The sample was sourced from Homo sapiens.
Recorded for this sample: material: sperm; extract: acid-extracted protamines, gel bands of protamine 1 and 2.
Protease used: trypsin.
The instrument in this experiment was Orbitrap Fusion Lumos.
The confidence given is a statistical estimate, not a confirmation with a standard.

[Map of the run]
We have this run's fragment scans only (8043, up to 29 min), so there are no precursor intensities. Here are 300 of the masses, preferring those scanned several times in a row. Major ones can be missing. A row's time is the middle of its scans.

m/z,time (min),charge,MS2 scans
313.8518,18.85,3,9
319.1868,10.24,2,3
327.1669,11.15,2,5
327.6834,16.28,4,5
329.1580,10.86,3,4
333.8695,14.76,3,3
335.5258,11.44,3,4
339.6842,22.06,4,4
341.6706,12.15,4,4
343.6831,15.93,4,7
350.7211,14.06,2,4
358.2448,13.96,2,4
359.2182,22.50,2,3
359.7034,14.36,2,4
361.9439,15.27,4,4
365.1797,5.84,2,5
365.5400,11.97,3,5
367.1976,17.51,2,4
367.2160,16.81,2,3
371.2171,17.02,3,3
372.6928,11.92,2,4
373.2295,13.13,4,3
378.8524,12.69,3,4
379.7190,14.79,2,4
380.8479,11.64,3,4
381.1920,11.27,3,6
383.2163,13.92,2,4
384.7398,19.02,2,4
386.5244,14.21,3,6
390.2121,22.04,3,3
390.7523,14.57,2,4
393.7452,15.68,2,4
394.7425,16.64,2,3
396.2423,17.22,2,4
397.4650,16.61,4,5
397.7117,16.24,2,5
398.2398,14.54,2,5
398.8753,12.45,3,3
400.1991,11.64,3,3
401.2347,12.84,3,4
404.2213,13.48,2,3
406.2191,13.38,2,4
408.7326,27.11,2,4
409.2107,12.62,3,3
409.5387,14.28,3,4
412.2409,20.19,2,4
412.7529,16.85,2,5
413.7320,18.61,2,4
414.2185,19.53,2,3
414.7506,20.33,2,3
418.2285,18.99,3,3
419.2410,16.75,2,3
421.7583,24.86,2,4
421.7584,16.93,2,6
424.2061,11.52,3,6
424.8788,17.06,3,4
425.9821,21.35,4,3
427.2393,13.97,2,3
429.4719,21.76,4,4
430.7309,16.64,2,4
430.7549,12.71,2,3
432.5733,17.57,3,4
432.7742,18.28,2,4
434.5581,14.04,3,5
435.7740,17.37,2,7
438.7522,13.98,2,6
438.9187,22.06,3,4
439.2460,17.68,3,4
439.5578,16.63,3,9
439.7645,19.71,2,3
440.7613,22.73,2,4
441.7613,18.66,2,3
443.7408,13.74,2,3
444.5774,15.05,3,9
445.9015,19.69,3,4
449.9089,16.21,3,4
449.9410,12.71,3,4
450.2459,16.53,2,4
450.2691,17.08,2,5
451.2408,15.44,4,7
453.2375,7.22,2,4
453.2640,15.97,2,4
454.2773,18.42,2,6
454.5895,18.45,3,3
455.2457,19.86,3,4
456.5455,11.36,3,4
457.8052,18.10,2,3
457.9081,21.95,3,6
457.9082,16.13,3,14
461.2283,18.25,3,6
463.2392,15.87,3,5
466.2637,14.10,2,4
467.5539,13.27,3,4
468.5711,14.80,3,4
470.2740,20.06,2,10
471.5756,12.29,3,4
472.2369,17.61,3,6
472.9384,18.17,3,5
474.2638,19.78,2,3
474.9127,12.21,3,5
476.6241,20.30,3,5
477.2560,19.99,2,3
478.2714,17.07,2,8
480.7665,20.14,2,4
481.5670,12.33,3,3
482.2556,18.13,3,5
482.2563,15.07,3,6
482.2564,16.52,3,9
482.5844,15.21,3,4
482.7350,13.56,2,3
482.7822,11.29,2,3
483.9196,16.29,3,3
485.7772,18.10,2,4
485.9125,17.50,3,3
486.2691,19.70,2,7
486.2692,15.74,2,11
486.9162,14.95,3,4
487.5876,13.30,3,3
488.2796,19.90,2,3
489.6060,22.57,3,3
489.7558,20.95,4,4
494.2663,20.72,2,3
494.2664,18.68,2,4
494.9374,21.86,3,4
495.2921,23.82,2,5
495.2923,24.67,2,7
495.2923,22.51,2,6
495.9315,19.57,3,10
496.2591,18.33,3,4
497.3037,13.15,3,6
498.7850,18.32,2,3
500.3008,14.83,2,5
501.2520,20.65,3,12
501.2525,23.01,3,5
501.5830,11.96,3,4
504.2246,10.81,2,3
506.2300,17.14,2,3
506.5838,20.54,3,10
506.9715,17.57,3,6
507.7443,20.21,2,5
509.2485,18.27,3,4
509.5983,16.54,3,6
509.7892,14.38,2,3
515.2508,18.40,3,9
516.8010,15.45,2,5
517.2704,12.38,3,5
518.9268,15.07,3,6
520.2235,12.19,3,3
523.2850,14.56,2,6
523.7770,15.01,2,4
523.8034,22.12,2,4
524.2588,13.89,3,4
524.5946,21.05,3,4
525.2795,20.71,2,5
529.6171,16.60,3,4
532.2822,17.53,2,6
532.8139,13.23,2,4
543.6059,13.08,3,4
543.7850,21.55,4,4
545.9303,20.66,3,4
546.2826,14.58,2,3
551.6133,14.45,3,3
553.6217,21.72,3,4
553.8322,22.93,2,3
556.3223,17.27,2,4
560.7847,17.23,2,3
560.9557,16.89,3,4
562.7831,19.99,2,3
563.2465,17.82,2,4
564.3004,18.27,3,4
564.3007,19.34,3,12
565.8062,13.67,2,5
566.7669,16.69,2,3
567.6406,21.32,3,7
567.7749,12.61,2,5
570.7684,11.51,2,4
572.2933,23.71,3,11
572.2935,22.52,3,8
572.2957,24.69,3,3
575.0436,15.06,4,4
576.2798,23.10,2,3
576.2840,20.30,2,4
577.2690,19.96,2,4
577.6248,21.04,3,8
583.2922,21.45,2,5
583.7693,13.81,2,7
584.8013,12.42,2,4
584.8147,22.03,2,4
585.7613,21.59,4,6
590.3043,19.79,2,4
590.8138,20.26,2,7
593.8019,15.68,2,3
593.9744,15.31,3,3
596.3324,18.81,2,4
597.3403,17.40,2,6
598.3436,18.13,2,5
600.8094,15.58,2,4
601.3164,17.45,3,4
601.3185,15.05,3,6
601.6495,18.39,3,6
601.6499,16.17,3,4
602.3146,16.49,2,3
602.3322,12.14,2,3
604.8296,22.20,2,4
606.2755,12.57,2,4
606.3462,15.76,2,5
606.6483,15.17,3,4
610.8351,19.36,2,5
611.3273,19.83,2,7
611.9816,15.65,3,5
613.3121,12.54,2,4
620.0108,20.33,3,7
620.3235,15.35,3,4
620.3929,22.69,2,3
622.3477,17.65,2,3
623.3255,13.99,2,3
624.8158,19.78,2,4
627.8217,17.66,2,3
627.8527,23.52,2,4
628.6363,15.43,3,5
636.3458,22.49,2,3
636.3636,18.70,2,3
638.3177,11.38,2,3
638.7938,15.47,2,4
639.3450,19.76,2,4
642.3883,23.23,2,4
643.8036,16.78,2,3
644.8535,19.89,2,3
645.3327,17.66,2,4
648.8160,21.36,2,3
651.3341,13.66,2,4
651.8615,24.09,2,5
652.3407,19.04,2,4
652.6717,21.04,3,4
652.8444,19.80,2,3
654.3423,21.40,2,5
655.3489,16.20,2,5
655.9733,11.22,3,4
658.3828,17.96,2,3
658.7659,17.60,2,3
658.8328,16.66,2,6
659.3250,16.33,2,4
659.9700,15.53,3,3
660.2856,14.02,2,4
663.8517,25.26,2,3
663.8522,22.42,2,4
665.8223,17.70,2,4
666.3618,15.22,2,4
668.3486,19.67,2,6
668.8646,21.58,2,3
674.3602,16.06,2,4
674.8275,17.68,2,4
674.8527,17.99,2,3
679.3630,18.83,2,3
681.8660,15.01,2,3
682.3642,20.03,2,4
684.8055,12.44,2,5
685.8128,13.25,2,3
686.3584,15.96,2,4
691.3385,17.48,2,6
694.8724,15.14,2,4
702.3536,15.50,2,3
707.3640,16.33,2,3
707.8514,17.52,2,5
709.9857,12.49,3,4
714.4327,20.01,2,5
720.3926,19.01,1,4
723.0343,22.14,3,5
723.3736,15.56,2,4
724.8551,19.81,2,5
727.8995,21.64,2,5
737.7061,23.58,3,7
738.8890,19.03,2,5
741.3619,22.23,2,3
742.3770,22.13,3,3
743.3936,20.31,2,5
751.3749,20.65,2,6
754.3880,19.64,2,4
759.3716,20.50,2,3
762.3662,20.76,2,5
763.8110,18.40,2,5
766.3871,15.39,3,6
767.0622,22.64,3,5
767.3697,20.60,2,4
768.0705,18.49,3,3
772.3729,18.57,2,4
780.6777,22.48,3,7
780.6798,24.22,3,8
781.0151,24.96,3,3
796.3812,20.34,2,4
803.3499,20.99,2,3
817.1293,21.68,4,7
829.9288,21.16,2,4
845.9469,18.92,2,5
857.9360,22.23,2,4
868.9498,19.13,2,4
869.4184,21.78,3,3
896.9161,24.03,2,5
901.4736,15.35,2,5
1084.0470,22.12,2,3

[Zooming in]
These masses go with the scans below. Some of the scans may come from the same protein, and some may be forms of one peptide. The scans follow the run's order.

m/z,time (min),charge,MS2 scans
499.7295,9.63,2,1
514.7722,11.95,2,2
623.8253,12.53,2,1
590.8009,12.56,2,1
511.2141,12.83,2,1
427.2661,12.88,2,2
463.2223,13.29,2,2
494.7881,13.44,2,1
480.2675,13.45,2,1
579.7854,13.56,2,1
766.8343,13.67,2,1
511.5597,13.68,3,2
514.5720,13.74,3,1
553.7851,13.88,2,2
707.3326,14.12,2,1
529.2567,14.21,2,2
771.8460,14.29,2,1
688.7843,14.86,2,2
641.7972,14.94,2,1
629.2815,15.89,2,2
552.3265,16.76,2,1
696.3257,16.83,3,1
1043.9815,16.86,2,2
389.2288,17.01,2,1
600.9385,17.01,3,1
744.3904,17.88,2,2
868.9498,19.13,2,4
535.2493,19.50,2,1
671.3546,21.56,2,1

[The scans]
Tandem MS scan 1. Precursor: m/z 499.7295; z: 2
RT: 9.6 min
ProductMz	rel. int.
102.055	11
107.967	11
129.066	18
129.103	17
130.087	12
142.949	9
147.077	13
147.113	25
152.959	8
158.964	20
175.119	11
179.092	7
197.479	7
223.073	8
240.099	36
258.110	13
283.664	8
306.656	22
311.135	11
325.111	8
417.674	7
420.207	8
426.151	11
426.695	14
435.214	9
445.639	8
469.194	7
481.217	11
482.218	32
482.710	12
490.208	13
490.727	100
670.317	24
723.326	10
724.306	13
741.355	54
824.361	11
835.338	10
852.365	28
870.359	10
Identified fragments: no ion series assigned
Likeliest peptide: none found

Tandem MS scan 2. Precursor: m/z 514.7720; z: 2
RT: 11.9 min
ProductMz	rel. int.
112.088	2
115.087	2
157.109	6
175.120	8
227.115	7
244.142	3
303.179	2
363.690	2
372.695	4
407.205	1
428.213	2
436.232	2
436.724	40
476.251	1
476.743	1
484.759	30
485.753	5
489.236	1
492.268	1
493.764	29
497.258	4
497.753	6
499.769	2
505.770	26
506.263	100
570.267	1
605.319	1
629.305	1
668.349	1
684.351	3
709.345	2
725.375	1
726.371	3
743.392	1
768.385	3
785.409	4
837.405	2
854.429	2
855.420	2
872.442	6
Identified fragments: y1+ at 175.12, y2+ at 303.18, y5+ at 785.41, b2+ at 244.14, b3+ at 407.21, b4+ at 570.27, b5+ at 726.37, b5++ at 363.69, b6+ at 854.43, y1-H2O+ at 157.11, y4-NH3+ at 605.32, y5-NH3+ at 768.39, b2-NH3+ at 227.12, b5-NH3+ at 709.35, b6-NH3+ at 837.41, p-H2O++ at 505.77, p-NH3++ at 506.26, imm(R-NH3) at 112.09
Likeliest peptide: SRYYRQR 0.95

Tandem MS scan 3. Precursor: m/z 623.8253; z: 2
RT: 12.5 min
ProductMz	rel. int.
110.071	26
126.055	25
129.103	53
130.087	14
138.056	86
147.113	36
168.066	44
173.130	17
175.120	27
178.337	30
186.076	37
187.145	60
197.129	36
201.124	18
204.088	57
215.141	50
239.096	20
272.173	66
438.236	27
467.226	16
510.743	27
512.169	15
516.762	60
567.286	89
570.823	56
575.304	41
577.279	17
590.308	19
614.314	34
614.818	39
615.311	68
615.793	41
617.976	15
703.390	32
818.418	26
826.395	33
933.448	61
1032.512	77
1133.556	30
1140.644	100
Identified fragments: y1+ at 147.11, y3+ at 438.24, y4+ at 575.30, y5+ at 703.39, y6+ at 818.42, y7+ at 933.45, y7++ at 467.23, y8+ at 1032.51, y8++ at 516.76, y9+ at 1133.56, y9++ at 567.29, b2+ at 215.14, y1-H2O+ at 129.10, y1-NH3+ at 130.09, b2-H2O+ at 197.13, a2+ at 187.15, p-H2O++ at 614.82, p-NH3++ at 615.31, internal TV-CO at 173.13, internal TV at 201.12, imm(H) at 110.07
Likeliest peptide: ITVDDKHYQK 0.99

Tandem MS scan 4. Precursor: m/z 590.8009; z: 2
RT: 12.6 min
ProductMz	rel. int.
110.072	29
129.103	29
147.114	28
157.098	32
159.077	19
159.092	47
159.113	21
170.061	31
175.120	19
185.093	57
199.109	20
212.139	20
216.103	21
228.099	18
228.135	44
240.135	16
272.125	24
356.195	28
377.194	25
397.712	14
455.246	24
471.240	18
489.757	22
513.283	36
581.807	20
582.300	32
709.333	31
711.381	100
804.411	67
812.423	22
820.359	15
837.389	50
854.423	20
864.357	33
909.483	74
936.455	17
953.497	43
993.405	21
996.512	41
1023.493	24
Identified fragments: y1+ at 175.12, y5+ at 513.28, y7+ at 711.38, y7++ at 356.20, y8+ at 812.42, y9+ at 909.48, y9++ at 455.25, y10+ at 996.51, b2+ at 185.09, b3+ at 272.13, y8-H2O++ at 397.71, y10-H2O++ at 489.76, a2+ at 157.10, p-H2O++ at 581.81, internal PT at 199.11
Likeliest peptide: SPSPTPTPGPSR 0.99

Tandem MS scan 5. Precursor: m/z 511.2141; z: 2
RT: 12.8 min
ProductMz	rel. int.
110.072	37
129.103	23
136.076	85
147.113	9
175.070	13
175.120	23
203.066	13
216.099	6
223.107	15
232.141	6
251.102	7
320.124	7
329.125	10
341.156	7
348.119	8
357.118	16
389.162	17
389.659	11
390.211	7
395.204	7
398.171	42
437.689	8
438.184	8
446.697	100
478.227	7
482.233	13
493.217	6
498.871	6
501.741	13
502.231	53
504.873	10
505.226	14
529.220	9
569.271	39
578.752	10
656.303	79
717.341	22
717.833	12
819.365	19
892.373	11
Identified fragments: y1+ at 175.12, y2+ at 232.14, y3+ at 395.20, y4+ at 482.23, y5+ at 569.27, y6+ at 656.30, y7+ at 819.37, b2+ at 203.07, b3-H2O+ at 348.12, a2+ at 175.07, imm(Y) at 136.08
Likeliest peptide: DSYSSSYGR 0.99

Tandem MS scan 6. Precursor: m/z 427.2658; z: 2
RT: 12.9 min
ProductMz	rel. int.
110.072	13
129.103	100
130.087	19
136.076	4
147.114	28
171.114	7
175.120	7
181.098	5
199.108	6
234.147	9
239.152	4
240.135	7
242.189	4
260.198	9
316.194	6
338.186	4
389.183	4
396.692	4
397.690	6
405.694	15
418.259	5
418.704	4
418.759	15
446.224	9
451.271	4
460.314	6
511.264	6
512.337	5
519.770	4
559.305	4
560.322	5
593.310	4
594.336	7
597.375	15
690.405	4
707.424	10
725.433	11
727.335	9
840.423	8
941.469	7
Identified fragments: y1+ at 147.11, y2+ at 260.20, y4+ at 460.31, y5+ at 597.38, y6+ at 725.43, b5+ at 594.34, b6+ at 707.42, y1-H2O+ at 129.10, y1-NH3+ at 130.09, y2-H2O+ at 242.19, b2-H2O+ at 239.15, b2-NH3+ at 240.14, p-H2O++ at 418.26, p-NH3++ at 418.76, internal HSL at 338.19, internal HSLL at 451.27, imm(H) at 110.07
Likeliest peptide: KQHSLLK 0.99

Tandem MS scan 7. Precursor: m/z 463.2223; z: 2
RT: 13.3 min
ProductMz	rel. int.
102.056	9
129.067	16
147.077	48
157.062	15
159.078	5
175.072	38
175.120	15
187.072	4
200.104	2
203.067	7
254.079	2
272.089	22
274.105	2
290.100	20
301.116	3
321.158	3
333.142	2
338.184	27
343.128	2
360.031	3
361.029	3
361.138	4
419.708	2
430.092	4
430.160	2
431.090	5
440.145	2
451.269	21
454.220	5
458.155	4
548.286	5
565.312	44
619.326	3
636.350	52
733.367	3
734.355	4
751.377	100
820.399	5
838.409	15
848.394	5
Identified fragments: y1+ at 175.12, y2+ at 338.18, y3+ at 451.27, y4+ at 565.31, y5+ at 636.35, y6+ at 751.38, y7+ at 838.41, y7++ at 419.71, b2+ at 175.07, b3+ at 290.10, b4+ at 361.14, y2-NH3+ at 321.16, y4-NH3+ at 548.29, y5-NH3+ at 619.33, y6-H2O+ at 733.37, y6-NH3+ at 734.36, y7-H2O+ at 820.40, b2-H2O+ at 157.06, b3-H2O+ at 272.09, b4-H2O+ at 343.13, b5-NH3+ at 458.16, a2+ at 147.08, a4+ at 333.14, p-H2O++ at 454.22, internal DA-CO at 159.08, internal DA at 187.07, internal SD at 203.07, internal SDA at 274.11, internal DAN at 301.12
Likeliest peptide: SSDANLYR 0.99

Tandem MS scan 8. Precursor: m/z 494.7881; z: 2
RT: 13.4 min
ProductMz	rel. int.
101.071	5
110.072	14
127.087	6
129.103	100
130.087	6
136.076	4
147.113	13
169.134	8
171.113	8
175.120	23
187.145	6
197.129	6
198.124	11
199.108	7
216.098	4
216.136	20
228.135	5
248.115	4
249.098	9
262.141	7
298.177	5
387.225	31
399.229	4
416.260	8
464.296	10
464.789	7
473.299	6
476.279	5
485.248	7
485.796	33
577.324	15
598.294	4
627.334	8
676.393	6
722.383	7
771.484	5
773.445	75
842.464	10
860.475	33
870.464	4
Identified fragments: y1+ at 147.11, y2+ at 262.14, y4+ at 476.28, y5+ at 577.32, y6+ at 676.39, y7+ at 773.45, y7++ at 387.23, y8+ at 860.48, b2+ at 216.14, b8+ at 842.46, y1-H2O+ at 129.10, y1-NH3+ at 130.09, b2-H2O+ at 198.12, b2-NH3+ at 199.11, internal PV-CO at 169.13, internal PV at 197.13, internal PVT at 298.18, internal PVTT at 399.23, internal PVTTLD at 627.33
Likeliest peptide: KSPVTTLDK 0.99

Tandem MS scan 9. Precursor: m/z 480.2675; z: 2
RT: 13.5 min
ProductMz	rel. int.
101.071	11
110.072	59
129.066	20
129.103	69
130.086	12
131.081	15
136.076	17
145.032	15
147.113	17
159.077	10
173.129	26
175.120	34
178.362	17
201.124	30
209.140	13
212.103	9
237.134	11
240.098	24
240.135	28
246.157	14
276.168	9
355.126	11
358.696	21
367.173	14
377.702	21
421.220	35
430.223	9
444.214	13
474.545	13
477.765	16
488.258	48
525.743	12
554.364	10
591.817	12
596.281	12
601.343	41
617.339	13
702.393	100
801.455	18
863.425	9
Identified fragments: y1+ at 175.12, y2+ at 246.16, y4+ at 488.26, y5+ at 601.34, y6+ at 702.39, y7+ at 801.46, b2+ at 159.08, b3-H2O+ at 240.14, a2+ at 131.08, imm(Q) at 101.07
Likeliest peptide: GTVTLNQAR 0.99

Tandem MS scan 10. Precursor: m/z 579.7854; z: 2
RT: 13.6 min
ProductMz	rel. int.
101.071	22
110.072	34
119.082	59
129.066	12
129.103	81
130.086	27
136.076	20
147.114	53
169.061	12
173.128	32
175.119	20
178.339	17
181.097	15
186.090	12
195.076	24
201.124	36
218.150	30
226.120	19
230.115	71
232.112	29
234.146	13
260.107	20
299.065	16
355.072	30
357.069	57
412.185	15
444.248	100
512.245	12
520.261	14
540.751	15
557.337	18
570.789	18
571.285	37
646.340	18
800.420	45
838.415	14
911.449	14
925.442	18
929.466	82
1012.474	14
Identified fragments: y1+ at 147.11, y2+ at 218.15, y4+ at 444.25, y5+ at 557.34, y7+ at 800.42, y8+ at 929.47, b2+ at 230.12, b9+ at 1012.47, y1-H2O+ at 129.10, y1-NH3+ at 130.09, y2-NH3+ at 201.12, y8-H2O+ at 911.45, y9-H2O++ at 520.26, p-H2O++ at 570.79, imm(Q) at 101.07
Likeliest peptide: TQENELPEAK 0.99

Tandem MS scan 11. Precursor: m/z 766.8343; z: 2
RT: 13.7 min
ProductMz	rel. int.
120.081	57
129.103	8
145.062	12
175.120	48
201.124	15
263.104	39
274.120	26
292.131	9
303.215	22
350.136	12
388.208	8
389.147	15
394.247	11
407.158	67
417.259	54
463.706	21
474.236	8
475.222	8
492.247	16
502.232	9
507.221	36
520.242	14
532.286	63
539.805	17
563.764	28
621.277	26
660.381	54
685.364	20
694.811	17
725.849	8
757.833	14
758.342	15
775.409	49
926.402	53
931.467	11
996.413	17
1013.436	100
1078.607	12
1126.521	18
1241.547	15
Identified fragments: y1+ at 175.12, y2+ at 303.22, y3+ at 417.26, y4+ at 532.29, y5+ at 660.38, y6+ at 775.41, y6++ at 388.21, y7+ at 926.40, y7++ at 463.71, y8+ at 1013.44, y8++ at 507.22, y9+ at 1126.52, y9++ at 563.76, y10+ at 1241.55, y10++ at 621.28, y11++ at 694.81, b2+ at 145.06, b3+ at 292.13, b4+ at 407.16, b5+ at 520.24, y8-NH3+ at 996.41, b3-H2O+ at 274.12, b4-H2O+ at 389.15, b5-H2O+ at 502.23, a5+ at 492.25, p-H2O++ at 757.83, internal IS at 201.12, internal FD at 263.10, internal SFD at 350.14, imm(F) at 120.08, p-H2O++ 13C at 758.34
Likeliest peptide: GSFDISC[+47.9847]DKDNKR 0.90

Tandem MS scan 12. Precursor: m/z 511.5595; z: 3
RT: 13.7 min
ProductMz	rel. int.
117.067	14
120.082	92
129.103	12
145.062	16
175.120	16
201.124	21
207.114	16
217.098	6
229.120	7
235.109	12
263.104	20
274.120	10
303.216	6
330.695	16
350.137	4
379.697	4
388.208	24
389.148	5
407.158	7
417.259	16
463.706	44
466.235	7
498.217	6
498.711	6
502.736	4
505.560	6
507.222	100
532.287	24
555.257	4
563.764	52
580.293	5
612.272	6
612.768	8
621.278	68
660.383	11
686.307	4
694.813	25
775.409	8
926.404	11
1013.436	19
Same neutral mass as scan 11, at another charge and at about the same time. Recurring here: scan 11's y6++, y7+, y7++, y8+, y8++, y9++, y10++ and y11++.
Identified fragments: y1+ at 175.12, y2+ at 303.22, y3+ at 417.26, y4+ at 532.29, y5+ at 660.38, y5++ at 330.70, y6+ at 775.41, y6++ at 388.21, y7+ at 926.40, y7++ at 463.71, y8+ at 1013.44, y8++ at 507.22, y9++ at 563.76, y10++ at 621.28, y11++ at 694.81, b2+ at 145.06, b4+ at 407.16, y6-NH3++ at 379.70, y8-H2O++ at 498.22, y8-NH3++ at 498.71, y10-H2O++ at 612.27, y10-NH3++ at 612.77, b3-H2O+ at 274.12, b4-H2O+ at 389.15, a2+ at 117.07, p-H2O+++ at 505.56, internal IS at 201.12, internal SF-CO at 207.11, internal SF-H2O at 217.10, internal DI at 229.12, internal SF at 235.11, internal FD at 263.10, internal SFD at 350.14, imm(F) at 120.08
Likeliest peptide: GSFDISC[+47.9847]DKDNKR 0.90

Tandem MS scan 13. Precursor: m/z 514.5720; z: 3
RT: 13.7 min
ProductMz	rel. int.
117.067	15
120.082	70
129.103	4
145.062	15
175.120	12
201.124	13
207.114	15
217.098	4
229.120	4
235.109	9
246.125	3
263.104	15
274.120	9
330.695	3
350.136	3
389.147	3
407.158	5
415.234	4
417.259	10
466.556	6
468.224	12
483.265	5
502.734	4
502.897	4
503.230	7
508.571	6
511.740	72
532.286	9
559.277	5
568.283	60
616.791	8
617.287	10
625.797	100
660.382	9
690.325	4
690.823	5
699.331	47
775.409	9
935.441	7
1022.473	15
Relative to scan 12, this peptide measures about 9.04 Da heavier. The peaks in common include that scan's b2+, b4+, y1+, y3+, y4+, y5+, y5++ and y6+. Moved by the same mass, divided by the ion's charge: scan 12's y7+ to 935.44, y7++ to 468.22, y8+ to 1022.47, y8++ to 511.74, y9++ to 568.28.
Identified fragments: y1+ at 175.12, y3+ at 417.26, y4+ at 532.29, y5+ at 660.38, y5++ at 330.70, y6+ at 775.41, y7+ at 935.44, y7++ at 468.22, y8+ at 1022.47, y8++ at 511.74, y9++ at 568.28, y10++ at 625.80, y11++ at 699.33, y11+++ at 466.56, b2+ at 145.06, b4+ at 407.16, y8-H2O++ at 502.73, y8-NH3++ at 503.23, y9-H2O++ at 559.28, y10-H2O++ at 616.79, y10-NH3++ at 617.29, y11-H2O++ at 690.33, y11-NH3++ at 690.82, b3-H2O+ at 274.12, b4-H2O+ at 389.15, a2+ at 117.07, p-H2O+++ at 508.57, internal IS at 201.12, internal SF-CO at 207.11, internal SF-H2O at 217.10, internal DI at 229.12, internal SF at 235.11, internal FD at 263.10, internal SFD at 350.14, imm(F) at 120.08
Likeliest peptide: GSFDISC[+57.0215]DKDNKR 0.99

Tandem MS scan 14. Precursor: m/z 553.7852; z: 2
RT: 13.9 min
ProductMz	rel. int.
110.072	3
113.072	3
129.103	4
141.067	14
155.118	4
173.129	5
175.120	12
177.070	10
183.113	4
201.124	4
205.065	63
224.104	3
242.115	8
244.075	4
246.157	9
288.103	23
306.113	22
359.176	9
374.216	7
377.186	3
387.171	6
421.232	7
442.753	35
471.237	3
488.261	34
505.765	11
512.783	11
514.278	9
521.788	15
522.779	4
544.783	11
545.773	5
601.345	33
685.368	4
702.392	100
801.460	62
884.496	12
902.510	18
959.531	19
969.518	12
Relative to scan 9, this peptide measures about 147.04 Da heavier. Recurring here: that scan's y1+, y2+, y4+, y5+, y6+ and y7+. Shifted by that mass: that scan's b2+ to 306.11 (b3+ here).
Identified fragments: y1+ at 175.12, y2+ at 246.16, y3+ at 374.22, y4+ at 488.26, y5+ at 601.35, y6+ at 702.39, y7+ at 801.46, y8+ at 902.51, y9+ at 959.53, b2+ at 205.07, b3+ at 306.11, y4-NH3+ at 471.24, y6-NH3+ at 685.37, y8-H2O+ at 884.50, y8-H2O++ at 442.75, b2-CH4SO+ at 141.07, b3-CH4SO+ at 242.12, b3-H2O+ at 288.10, b4-H2O+ at 387.17, a2+ at 177.07, p-CH4SO++ at 521.79, p-H2O++ at 544.78, internal TV-CO at 173.13, internal TV-H2O at 183.11, internal TV at 201.12
Likeliest peptide: M[+15.9949]GTVTLNQAR 0.99

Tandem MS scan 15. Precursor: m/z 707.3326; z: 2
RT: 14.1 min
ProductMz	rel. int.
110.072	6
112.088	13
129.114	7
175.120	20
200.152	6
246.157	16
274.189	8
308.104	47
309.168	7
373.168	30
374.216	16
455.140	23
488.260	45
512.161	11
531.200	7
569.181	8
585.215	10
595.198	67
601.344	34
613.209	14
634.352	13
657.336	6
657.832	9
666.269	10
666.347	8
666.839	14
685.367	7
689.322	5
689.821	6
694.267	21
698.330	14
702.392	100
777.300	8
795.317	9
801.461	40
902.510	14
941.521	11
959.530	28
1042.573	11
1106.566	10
Relative to scan 14, the neutral mass is about 307.09 Da heavier. Shared peaks include scan 14's y2+, y3+, y4+, y5+, y6+, y7+, y8+ and y9+. Shifted by that mass: that scan's b2+ to 512.16 (b4+ here), b3+ to 613.21 (b5+ here).
Identified fragments: y1+ at 175.12, y2+ at 246.16, y3+ at 374.22, y4+ at 488.26, y5+ at 601.34, y6+ at 702.39, y7+ at 801.46, y8+ at 902.51, y9+ at 959.53, y10+ at 1106.57, b2+ at 308.10, b3+ at 455.14, b4+ at 512.16, b5+ at 613.21, y6-NH3+ at 685.37, y9-H2O+ at 941.52, y10-CH4SO+ at 1042.57, b5-H2O+ at 595.20, b6-H2O+ at 694.27, b7-H2O+ at 795.32, a1+ at 129.11, a5+ at 585.22, p-H2O++ at 698.33, imm(R-NH3) at 112.09
Likeliest peptide: RC[+47.9847]M[+15.9949]GTVTLNQAR 0.85 / something unlisted 0.15

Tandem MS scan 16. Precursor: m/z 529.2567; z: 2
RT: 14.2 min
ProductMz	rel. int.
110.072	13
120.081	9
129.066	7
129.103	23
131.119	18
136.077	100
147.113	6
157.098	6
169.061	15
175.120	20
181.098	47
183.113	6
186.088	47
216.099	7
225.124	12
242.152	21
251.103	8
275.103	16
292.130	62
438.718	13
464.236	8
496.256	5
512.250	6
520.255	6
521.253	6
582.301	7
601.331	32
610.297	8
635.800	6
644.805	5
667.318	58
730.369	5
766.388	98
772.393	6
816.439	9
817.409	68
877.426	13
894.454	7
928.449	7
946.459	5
Identified fragments: y1+ at 175.12, y4+ at 496.26, y5+ at 610.30, y6+ at 667.32, y7+ at 766.39, y8+ at 894.45, b2+ at 292.13, y8-NH3+ at 877.43, y8-H2O++ at 438.72, b2-NH3+ at 275.10, p-H2O++ at 520.26, internal VG-CO at 129.10, internal VG at 157.10, internal NT at 216.10, imm(Y) at 136.08
Likeliest peptide: YQVGNTYGR 0.99

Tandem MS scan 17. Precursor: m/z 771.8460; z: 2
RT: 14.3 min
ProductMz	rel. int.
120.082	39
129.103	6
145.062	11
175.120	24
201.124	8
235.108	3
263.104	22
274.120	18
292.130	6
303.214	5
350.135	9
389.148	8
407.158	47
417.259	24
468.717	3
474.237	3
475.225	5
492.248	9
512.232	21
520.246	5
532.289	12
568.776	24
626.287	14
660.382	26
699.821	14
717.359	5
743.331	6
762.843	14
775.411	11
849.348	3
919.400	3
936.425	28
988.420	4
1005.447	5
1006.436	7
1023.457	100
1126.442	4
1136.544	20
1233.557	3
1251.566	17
Identified fragments: no ion series assigned
Likeliest peptide: no peptide assigned

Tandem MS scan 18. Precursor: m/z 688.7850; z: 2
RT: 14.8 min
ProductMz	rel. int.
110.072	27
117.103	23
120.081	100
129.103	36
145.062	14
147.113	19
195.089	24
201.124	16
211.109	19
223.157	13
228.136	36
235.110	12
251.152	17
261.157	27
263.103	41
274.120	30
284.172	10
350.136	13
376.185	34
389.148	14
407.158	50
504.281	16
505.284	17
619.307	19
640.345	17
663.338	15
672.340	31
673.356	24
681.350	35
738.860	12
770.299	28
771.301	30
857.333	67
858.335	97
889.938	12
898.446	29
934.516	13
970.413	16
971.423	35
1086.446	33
Compared with scan 11, the neutral mass is about 156.10 Da lighter. Shared peaks include that scan's b2+ and b4+. Moved by the same mass: that scan's y2+ to 147.11 (y1+ here), y3+ to 261.16 (y2+ here), y4+ to 376.19 (y3+ here), y5+ to 504.28 (y4+ here), y6+ to 619.31 (y5+ here).
Identified fragments: y1+ at 147.11, y2+ at 261.16, y3+ at 376.19, y4+ at 504.28, y5+ at 619.31, y6+ at 770.30, y7+ at 857.33, y8+ at 970.41, b2+ at 145.06, b4+ at 407.16, y1-H2O+ at 129.10, b3-H2O+ at 274.12, b4-H2O+ at 389.15, internal SFD at 350.14, imm(F) at 120.08
Likeliest peptide: GSFDISC[+47.9847]DKDNK 0.90

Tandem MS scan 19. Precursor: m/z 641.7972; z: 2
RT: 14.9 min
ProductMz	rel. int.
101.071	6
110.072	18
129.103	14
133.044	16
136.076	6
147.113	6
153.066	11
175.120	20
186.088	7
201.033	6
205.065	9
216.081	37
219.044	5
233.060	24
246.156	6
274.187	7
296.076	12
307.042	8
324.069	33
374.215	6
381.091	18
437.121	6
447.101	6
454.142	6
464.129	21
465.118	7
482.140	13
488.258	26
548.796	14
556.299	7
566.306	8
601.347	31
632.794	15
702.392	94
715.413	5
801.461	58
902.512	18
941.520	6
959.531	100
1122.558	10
Relative to scan 9, this peptide measures about 323.06 Da heavier. Shared peaks include scan 9's y1+, y2+, y4+, y5+, y6+ and y7+. Moved by the same mass: scan 9's b2+ to 482.14 (b4+ here).
Identified fragments: y1+ at 175.12, y2+ at 246.16, y3+ at 374.22, y4+ at 488.26, y5+ at 601.35, y6+ at 702.39, y7+ at 801.46, y8+ at 902.51, y9+ at 959.53, y10+ at 1122.56, b2+ at 324.07, b3+ at 381.09, b4+ at 482.14, y9-H2O+ at 941.52, b4-H2O+ at 464.13, a1+ at 133.04, a2+ at 296.08, a4+ at 454.14, p-H2O++ at 632.79, imm(Q) at 101.07
Likeliest peptide: C[+57.0215]M[+31.9898]GTVTLNQAR 0.90

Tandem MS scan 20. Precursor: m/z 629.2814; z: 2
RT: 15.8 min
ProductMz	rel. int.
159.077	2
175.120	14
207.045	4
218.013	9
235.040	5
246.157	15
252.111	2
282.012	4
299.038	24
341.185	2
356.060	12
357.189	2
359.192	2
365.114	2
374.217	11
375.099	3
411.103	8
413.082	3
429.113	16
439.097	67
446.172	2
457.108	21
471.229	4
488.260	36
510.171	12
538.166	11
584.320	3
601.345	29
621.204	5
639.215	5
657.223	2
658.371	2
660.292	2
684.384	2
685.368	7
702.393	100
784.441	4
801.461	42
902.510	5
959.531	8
Relative to scan 15, the neutral mass is about 156.10 Da lighter. Recurring here: scan 15's y2+, y3+, y4+, y5+, y6+, y7+, y8+ and y9+. Shifted by that mass: scan 15's b3+ to 299.04 (b2+ here), b4+ to 356.06 (b3+ here), b5+ to 457.11 (b4+ here).
Identified fragments: y1+ at 175.12, y2+ at 246.16, y3+ at 374.22, y4+ at 488.26, y5+ at 601.35, y6+ at 702.39, y7+ at 801.46, y8+ at 902.51, y9+ at 959.53, b2+ at 299.04, b3+ at 356.06, b4+ at 457.11, b6+ at 657.22, y3-NH3+ at 357.19, y4-NH3+ at 471.23, y5-NH3+ at 584.32, y6-H2O+ at 684.38, y6-NH3+ at 685.37, y7-NH3+ at 784.44, b2-CH4SO+ at 235.04, b4-H2O+ at 439.10, b5-H2O+ at 538.17, b6-H2O+ at 639.22, a4+ at 429.11, internal GT at 159.08, internal GTVT at 359.19
Likeliest peptide: C[+47.9847]M[+15.9949]GTVTLNQAR 0.90

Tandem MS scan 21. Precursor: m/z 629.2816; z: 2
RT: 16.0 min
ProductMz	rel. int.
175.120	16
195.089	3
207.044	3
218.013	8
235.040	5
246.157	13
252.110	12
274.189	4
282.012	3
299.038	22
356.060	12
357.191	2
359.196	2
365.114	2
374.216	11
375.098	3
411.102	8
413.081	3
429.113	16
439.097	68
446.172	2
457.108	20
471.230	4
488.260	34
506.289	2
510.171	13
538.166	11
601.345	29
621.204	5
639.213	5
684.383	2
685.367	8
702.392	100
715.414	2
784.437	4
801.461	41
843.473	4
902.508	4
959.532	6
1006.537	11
Same precursor as scan 20 and at about the same time. Shared peaks include that scan's y2+, y3+, y4+, y5+, y6+, y7+, y8+ and y9+.
Identified fragments: y1+ at 175.12, y2+ at 246.16, y3+ at 374.22, y4+ at 488.26, y5+ at 601.35, y6+ at 702.39, y7+ at 801.46, y8+ at 902.51, y9+ at 959.53, b2+ at 299.04, b3+ at 356.06, b4+ at 457.11, y3-NH3+ at 357.19, y4-NH3+ at 471.23, y6-H2O+ at 684.38, y6-NH3+ at 685.37, y7-NH3+ at 784.44, b2-CH4SO+ at 235.04, b4-H2O+ at 439.10, b5-H2O+ at 538.17, b6-H2O+ at 639.21, a4+ at 429.11, internal GTVT at 359.20
Likeliest peptide: C[+47.9847]M[+15.9949]GTVTLNQAR 0.90

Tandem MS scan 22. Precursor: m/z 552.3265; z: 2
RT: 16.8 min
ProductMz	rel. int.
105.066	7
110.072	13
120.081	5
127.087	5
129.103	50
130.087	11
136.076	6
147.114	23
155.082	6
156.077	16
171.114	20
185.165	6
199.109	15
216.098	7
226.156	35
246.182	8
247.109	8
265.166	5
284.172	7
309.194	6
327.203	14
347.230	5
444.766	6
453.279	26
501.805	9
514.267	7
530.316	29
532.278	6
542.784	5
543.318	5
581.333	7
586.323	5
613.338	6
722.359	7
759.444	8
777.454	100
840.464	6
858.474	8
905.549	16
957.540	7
Identified fragments: y1+ at 147.11, y2+ at 246.18, y3+ at 347.23, y5+ at 581.33, y7+ at 777.45, y8+ at 905.55, y8++ at 453.28, y9++ at 501.81, b2+ at 199.11, b3+ at 327.20, b8+ at 858.47, b9+ at 957.54, y1-H2O+ at 129.10, y1-NH3+ at 130.09, y7-H2O+ at 759.44, y8-NH3++ at 444.77, b3-H2O+ at 309.19, b8-H2O+ at 840.46, a2+ at 171.11, p-H2O++ at 543.32, internal PK at 226.16, internal PVSFT at 532.28, imm(F) at 120.08
Likeliest peptide: TPKPVSFTVK 0.99

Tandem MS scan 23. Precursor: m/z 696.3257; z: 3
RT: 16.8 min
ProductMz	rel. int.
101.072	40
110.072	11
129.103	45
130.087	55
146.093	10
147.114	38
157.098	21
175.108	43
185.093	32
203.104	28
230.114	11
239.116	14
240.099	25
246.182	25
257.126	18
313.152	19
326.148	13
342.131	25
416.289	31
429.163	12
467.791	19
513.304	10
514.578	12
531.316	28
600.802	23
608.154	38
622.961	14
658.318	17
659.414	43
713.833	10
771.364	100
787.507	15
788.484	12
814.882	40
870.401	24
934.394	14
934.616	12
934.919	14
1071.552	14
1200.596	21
Identified fragments: y1+ at 147.11, y2+ at 246.18, y4+ at 416.29, y5+ at 531.32, y6+ at 659.41, y7+ at 787.51, y8++ at 467.79, y10+ at 1200.60, y10++ at 600.80, y11++ at 658.32, y13++ at 771.36, y14++ at 814.88, b2+ at 203.10, y1-H2O+ at 129.10, y1-NH3+ at 130.09, y5-H2O+ at 513.30, y12-H2O++ at 713.83, y15-NH3++ at 870.40, b2-H2O+ at 185.09, b3-H2O+ at 313.15, a2+ at 175.11, internal TQ at 230.11, internal QQ at 257.13, internal PED at 342.13, internal SPED at 429.16, internal PEDC[+47.9847]D at 608.15, imm(Q) at 101.07
Likeliest peptide: TTQQSPEDC[+47.9847]DFKKDGLVK 0.85 / something unlisted 0.15

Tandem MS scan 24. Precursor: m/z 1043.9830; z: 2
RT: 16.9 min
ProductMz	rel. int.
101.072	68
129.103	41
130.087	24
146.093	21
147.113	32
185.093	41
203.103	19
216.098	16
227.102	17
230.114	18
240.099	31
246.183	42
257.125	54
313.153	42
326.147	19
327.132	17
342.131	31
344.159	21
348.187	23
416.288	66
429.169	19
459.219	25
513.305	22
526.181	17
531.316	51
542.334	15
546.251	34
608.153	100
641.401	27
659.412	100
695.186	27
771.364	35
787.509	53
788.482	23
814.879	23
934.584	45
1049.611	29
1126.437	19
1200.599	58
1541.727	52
Same neutral mass as scan 23, at another charge and at about the same time. Recurring here: that scan's y2+, y4+, y5+, y6+, y7+, y10+, y13++ and y14++.
Identified fragments: y1+ at 147.11, y2+ at 246.18, y4+ at 416.29, y5+ at 531.32, y6+ at 659.41, y7+ at 787.51, y8+ at 934.58, y9+ at 1049.61, y10+ at 1200.60, y13+ at 1541.73, y13++ at 771.36, y14++ at 814.88, b2+ at 203.10, b4+ at 459.22, b5+ at 546.25, y1-H2O+ at 129.10, y1-NH3+ at 130.09, y5-H2O+ at 513.31, y6-H2O+ at 641.40, b2-H2O+ at 185.09, b3-H2O+ at 313.15, internal QS at 216.10, internal PE at 227.10, internal TQ at 230.11, internal QQ at 257.13, internal QQS-H2O at 326.15, internal PED at 342.13, internal QQS at 344.16, internal PEDC[+47.9847]D at 608.15, imm(Q) at 101.07
Likeliest peptide: TTQQSPEDC[+47.9847]DFKKDGLVK 0.90

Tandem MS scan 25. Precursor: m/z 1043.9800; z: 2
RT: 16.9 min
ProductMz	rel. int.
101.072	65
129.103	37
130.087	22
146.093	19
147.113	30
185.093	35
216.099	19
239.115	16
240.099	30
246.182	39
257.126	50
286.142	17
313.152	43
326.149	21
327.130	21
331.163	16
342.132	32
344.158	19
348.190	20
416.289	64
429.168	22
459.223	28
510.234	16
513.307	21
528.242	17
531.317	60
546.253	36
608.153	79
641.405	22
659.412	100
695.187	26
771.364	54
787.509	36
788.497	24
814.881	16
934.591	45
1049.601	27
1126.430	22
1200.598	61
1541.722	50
Same precursor as scan 24 and at about the same time. Shared peaks include that scan's y5+, y6+, y7+, y9+, y10+, y13+, y13++ and y14++.
Identified fragments: y1+ at 147.11, y2+ at 246.18, y4+ at 416.29, y5+ at 531.32, y6+ at 659.41, y7+ at 787.51, y9+ at 1049.60, y10+ at 1200.60, y13+ at 1541.72, y13++ at 771.36, y14++ at 814.88, b3+ at 331.16, b4+ at 459.22, b5+ at 546.25, y1-H2O+ at 129.10, y1-NH3+ at 130.09, y5-H2O+ at 513.31, y6-H2O+ at 641.41, b2-H2O+ at 185.09, b3-H2O+ at 313.15, b5-H2O+ at 528.24, internal QS at 216.10, internal QQ at 257.13, internal DGL at 286.14, internal QQS-H2O at 326.15, internal PED at 342.13, internal QQS at 344.16, internal PEDC[+47.9847]D at 608.15, imm(Q) at 101.07
Likeliest peptide: TTQQSPEDC[+47.9847]DFKKDGLVK 0.90

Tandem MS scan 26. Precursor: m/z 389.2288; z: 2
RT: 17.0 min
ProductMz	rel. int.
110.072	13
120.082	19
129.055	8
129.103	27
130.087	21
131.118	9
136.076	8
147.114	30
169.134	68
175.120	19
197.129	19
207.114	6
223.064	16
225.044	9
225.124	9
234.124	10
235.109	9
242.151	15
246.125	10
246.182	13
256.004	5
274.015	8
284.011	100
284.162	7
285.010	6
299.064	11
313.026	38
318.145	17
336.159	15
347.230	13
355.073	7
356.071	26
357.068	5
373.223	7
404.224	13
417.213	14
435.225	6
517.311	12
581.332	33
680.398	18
Relative to scan 22, the neutral mass is about 326.20 Da lighter. Shared peaks include that scan's y1+, y2+, y3+ and y5+.
Identified fragments: y1+ at 147.11, y2+ at 246.18, y3+ at 347.23, y5+ at 581.33, y6+ at 680.40, b2+ at 197.13, b3+ at 284.16, y1-H2O+ at 129.10, y1-NH3+ at 130.09, a2+ at 169.13, internal SFT-H2O at 318.15, internal SFT at 336.16, internal VSFT at 435.23, imm(F) at 120.08
Likeliest peptide: PVSFTVK 0.99

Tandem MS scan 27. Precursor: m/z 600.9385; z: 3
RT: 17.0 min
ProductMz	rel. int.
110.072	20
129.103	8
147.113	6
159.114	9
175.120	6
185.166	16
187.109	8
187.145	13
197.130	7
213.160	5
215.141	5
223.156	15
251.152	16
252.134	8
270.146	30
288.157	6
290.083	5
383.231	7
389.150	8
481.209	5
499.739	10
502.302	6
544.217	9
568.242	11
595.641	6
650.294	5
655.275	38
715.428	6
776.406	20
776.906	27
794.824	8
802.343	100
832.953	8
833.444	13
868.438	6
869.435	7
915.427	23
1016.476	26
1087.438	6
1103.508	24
Identified fragments: y1+ at 175.12, y10++ at 544.22, y12++ at 650.29, y14++ at 794.82, b2+ at 213.16, a2+ at 185.17, imm(H) at 110.07
Likeliest peptide: IVC[+57.0215]EVLSC[+57.0215]DHN[+0.9840]GGSPR 0.50 / something unlisted 0.50

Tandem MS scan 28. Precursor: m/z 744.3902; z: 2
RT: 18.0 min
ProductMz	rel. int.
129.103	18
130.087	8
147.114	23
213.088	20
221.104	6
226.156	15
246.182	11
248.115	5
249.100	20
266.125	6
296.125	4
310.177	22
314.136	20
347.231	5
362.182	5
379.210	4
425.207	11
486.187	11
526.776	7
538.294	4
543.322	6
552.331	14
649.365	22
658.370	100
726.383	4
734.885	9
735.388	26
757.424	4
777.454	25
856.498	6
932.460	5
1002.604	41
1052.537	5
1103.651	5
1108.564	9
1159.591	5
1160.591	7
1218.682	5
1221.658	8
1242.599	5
Relative to scan 22, the neutral mass is about 384.13 Da heavier. Shared peaks include scan 22's y1+, y2+, y3+ and y7+. Shifted by that mass: scan 22's b8+ to 1242.60 (b12+ here).
Identified fragments: y1+ at 147.11, y2+ at 246.18, y3+ at 347.23, y7+ at 777.45, y9+ at 1002.60, y10+ at 1103.65, y10++ at 552.33, y11+ at 1218.68, y12++ at 658.37, b5+ at 486.19, b12+ at 1242.60, y1-H2O+ at 129.10, y1-NH3+ at 130.09, y10-H2O++ at 543.32, y12-H2O++ at 649.37, p-H2O++ at 735.39, internal DP at 213.09, internal PK at 226.16, internal PDT-H2O at 296.13, internal PDT at 314.14
Likeliest peptide: GDPDTPKPVSFTVK 0.99

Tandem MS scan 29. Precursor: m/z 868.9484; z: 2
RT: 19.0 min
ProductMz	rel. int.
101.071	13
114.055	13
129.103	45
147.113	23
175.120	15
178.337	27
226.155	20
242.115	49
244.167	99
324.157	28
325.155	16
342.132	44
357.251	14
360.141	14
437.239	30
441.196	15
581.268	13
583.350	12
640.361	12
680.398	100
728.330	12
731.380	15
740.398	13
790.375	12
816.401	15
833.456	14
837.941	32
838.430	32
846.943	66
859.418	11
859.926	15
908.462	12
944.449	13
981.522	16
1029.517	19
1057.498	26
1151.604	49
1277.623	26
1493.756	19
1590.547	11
Identified fragments: y1+ at 147.11, y2+ at 244.17, y3+ at 357.25, y5+ at 583.35, y6+ at 680.40, y10+ at 1151.60, y11++ at 640.36, b1+ at 114.06, b2+ at 242.12, b9+ at 1057.50, b13+ at 1493.76, y1-H2O+ at 129.10, y2-H2O+ at 226.16, b3-H2O+ at 325.16, p-H2O++ at 859.93, internal PPE at 324.16, internal IPPE at 437.24, imm(Q) at 101.07
Likeliest peptide: [+42.0106]-AQTDKPTC[+57.0215]IPPELPK 0.99

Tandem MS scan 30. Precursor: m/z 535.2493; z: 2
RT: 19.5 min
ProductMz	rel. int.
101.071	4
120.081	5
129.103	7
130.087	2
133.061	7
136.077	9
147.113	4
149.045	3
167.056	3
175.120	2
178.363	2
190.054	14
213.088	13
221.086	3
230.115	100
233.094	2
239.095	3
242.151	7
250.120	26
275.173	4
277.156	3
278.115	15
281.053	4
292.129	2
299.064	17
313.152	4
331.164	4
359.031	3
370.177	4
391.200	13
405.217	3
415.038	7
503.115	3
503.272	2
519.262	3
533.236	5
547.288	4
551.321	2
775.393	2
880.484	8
Identified fragments: y1+ at 133.06, y2+ at 230.12, y3+ at 331.16, b2+ at 278.12, b3+ at 391.20, b4+ at 519.26, y2-NH3+ at 213.09, y3-H2O+ at 313.15, y4-H2O+ at 370.18, y5-H2O+ at 533.24, a2+ at 250.12, internal LQ at 242.15, internal YL at 277.16, internal QY at 292.13, internal YLQ at 405.22, imm(Q) at 101.07, imm(Y) at 136.08
Likeliest peptide: NYLQYGTPN 0.99

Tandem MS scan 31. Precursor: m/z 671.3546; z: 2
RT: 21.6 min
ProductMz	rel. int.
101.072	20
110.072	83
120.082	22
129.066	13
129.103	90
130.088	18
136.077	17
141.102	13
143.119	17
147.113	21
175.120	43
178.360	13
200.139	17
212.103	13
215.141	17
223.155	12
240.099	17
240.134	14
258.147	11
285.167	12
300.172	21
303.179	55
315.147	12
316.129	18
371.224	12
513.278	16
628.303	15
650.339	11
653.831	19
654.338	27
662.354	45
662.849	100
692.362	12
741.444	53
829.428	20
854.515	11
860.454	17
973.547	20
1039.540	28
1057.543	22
Identified fragments: y1+ at 175.12, y2+ at 303.18, y5+ at 692.36, y6+ at 829.43, y8+ at 1057.54, b2+ at 285.17, b4+ at 513.28, b5+ at 650.34, b8+ at 1039.54, a1+ at 101.07, p-H2O++ at 662.35, p-NH3++ at 662.85, imm(H) at 110.07, imm(F) at 120.08
Likeliest peptide: QRVEHFLEQR 0.99

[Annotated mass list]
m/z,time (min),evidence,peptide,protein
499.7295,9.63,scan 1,unlabelled,-
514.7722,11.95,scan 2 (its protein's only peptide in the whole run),SRYYRQR,PRM1 (rests on one peptide)
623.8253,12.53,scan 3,ITVDDKHYQK,"CSN1S2 of Bos taurus, a contaminant"
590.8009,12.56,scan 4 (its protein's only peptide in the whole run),SPSPTPTPGPSR,CENPA (rests on one peptide)
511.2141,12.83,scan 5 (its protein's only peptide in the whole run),DSYSSSYGR,RBMXL2 (rests on one peptide)
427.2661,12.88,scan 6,KQHSLLK,RPS15
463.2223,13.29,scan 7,SSDANLYR,CAMP
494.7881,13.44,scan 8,KSPVTTLDK,SPESP1
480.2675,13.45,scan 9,GTVTLNQAR,CAMP
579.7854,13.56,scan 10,TQENELPEAK,FNDC8
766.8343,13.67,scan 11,GSFDISC[+47.9847]DKDNKR,CAMP
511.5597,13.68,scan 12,GSFDISC[+47.9847]DKDNKR,CAMP
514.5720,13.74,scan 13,GSFDISC[+57.0215]DKDNKR,CAMP
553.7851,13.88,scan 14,M[+15.9949]GTVTLNQAR,CAMP
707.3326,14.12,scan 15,RC[+47.9847]M[+15.9949]GTVTLNQAR,CAMP
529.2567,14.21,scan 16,YQVGNTYGR,CIMIP2A
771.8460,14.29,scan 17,unlabelled,-
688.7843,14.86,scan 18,GSFDISC[+47.9847]DKDNK,CAMP
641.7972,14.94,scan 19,C[+57.0215]M[+31.9898]GTVTLNQAR,CAMP
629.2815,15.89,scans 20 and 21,C[+47.9847]M[+15.9949]GTVTLNQAR,CAMP
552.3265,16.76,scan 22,TPKPVSFTVK,CAMP
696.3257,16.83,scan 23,TTQQSPEDC[+47.9847]DFKKDGLVK,CAMP
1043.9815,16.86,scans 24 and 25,TTQQSPEDC[+47.9847]DFKKDGLVK,CAMP
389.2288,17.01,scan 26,PVSFTVK,CAMP
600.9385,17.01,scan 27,IVC[+57.0215]EVLSC[+57.0215]DHN[+0.9840]GGSPR (uncertain),"ROPN1, if the peptide is right"
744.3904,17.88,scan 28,GDPDTPKPVSFTVK,CAMP
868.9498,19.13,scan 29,[+42.0106]-AQTDKPTC[+57.0215]IPPELPK,ROPN1 (or a close relative)
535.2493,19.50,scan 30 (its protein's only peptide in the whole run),NYLQYGTPN,DEFB129 (rests on one peptide)
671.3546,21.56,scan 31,QRVEHFLEQR,REEP6

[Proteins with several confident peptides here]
- Scans 7, 9, 11, 12, 13, 14, 15, 18, 19, 20, 21, 22, 23, 24, 25, 26 and 28: 11 peptides of Cathelicidin antimicrobial peptide (CAMP, P49913). These scans cover residues 50-57, 69-82 and 89-131 of its 170 residues.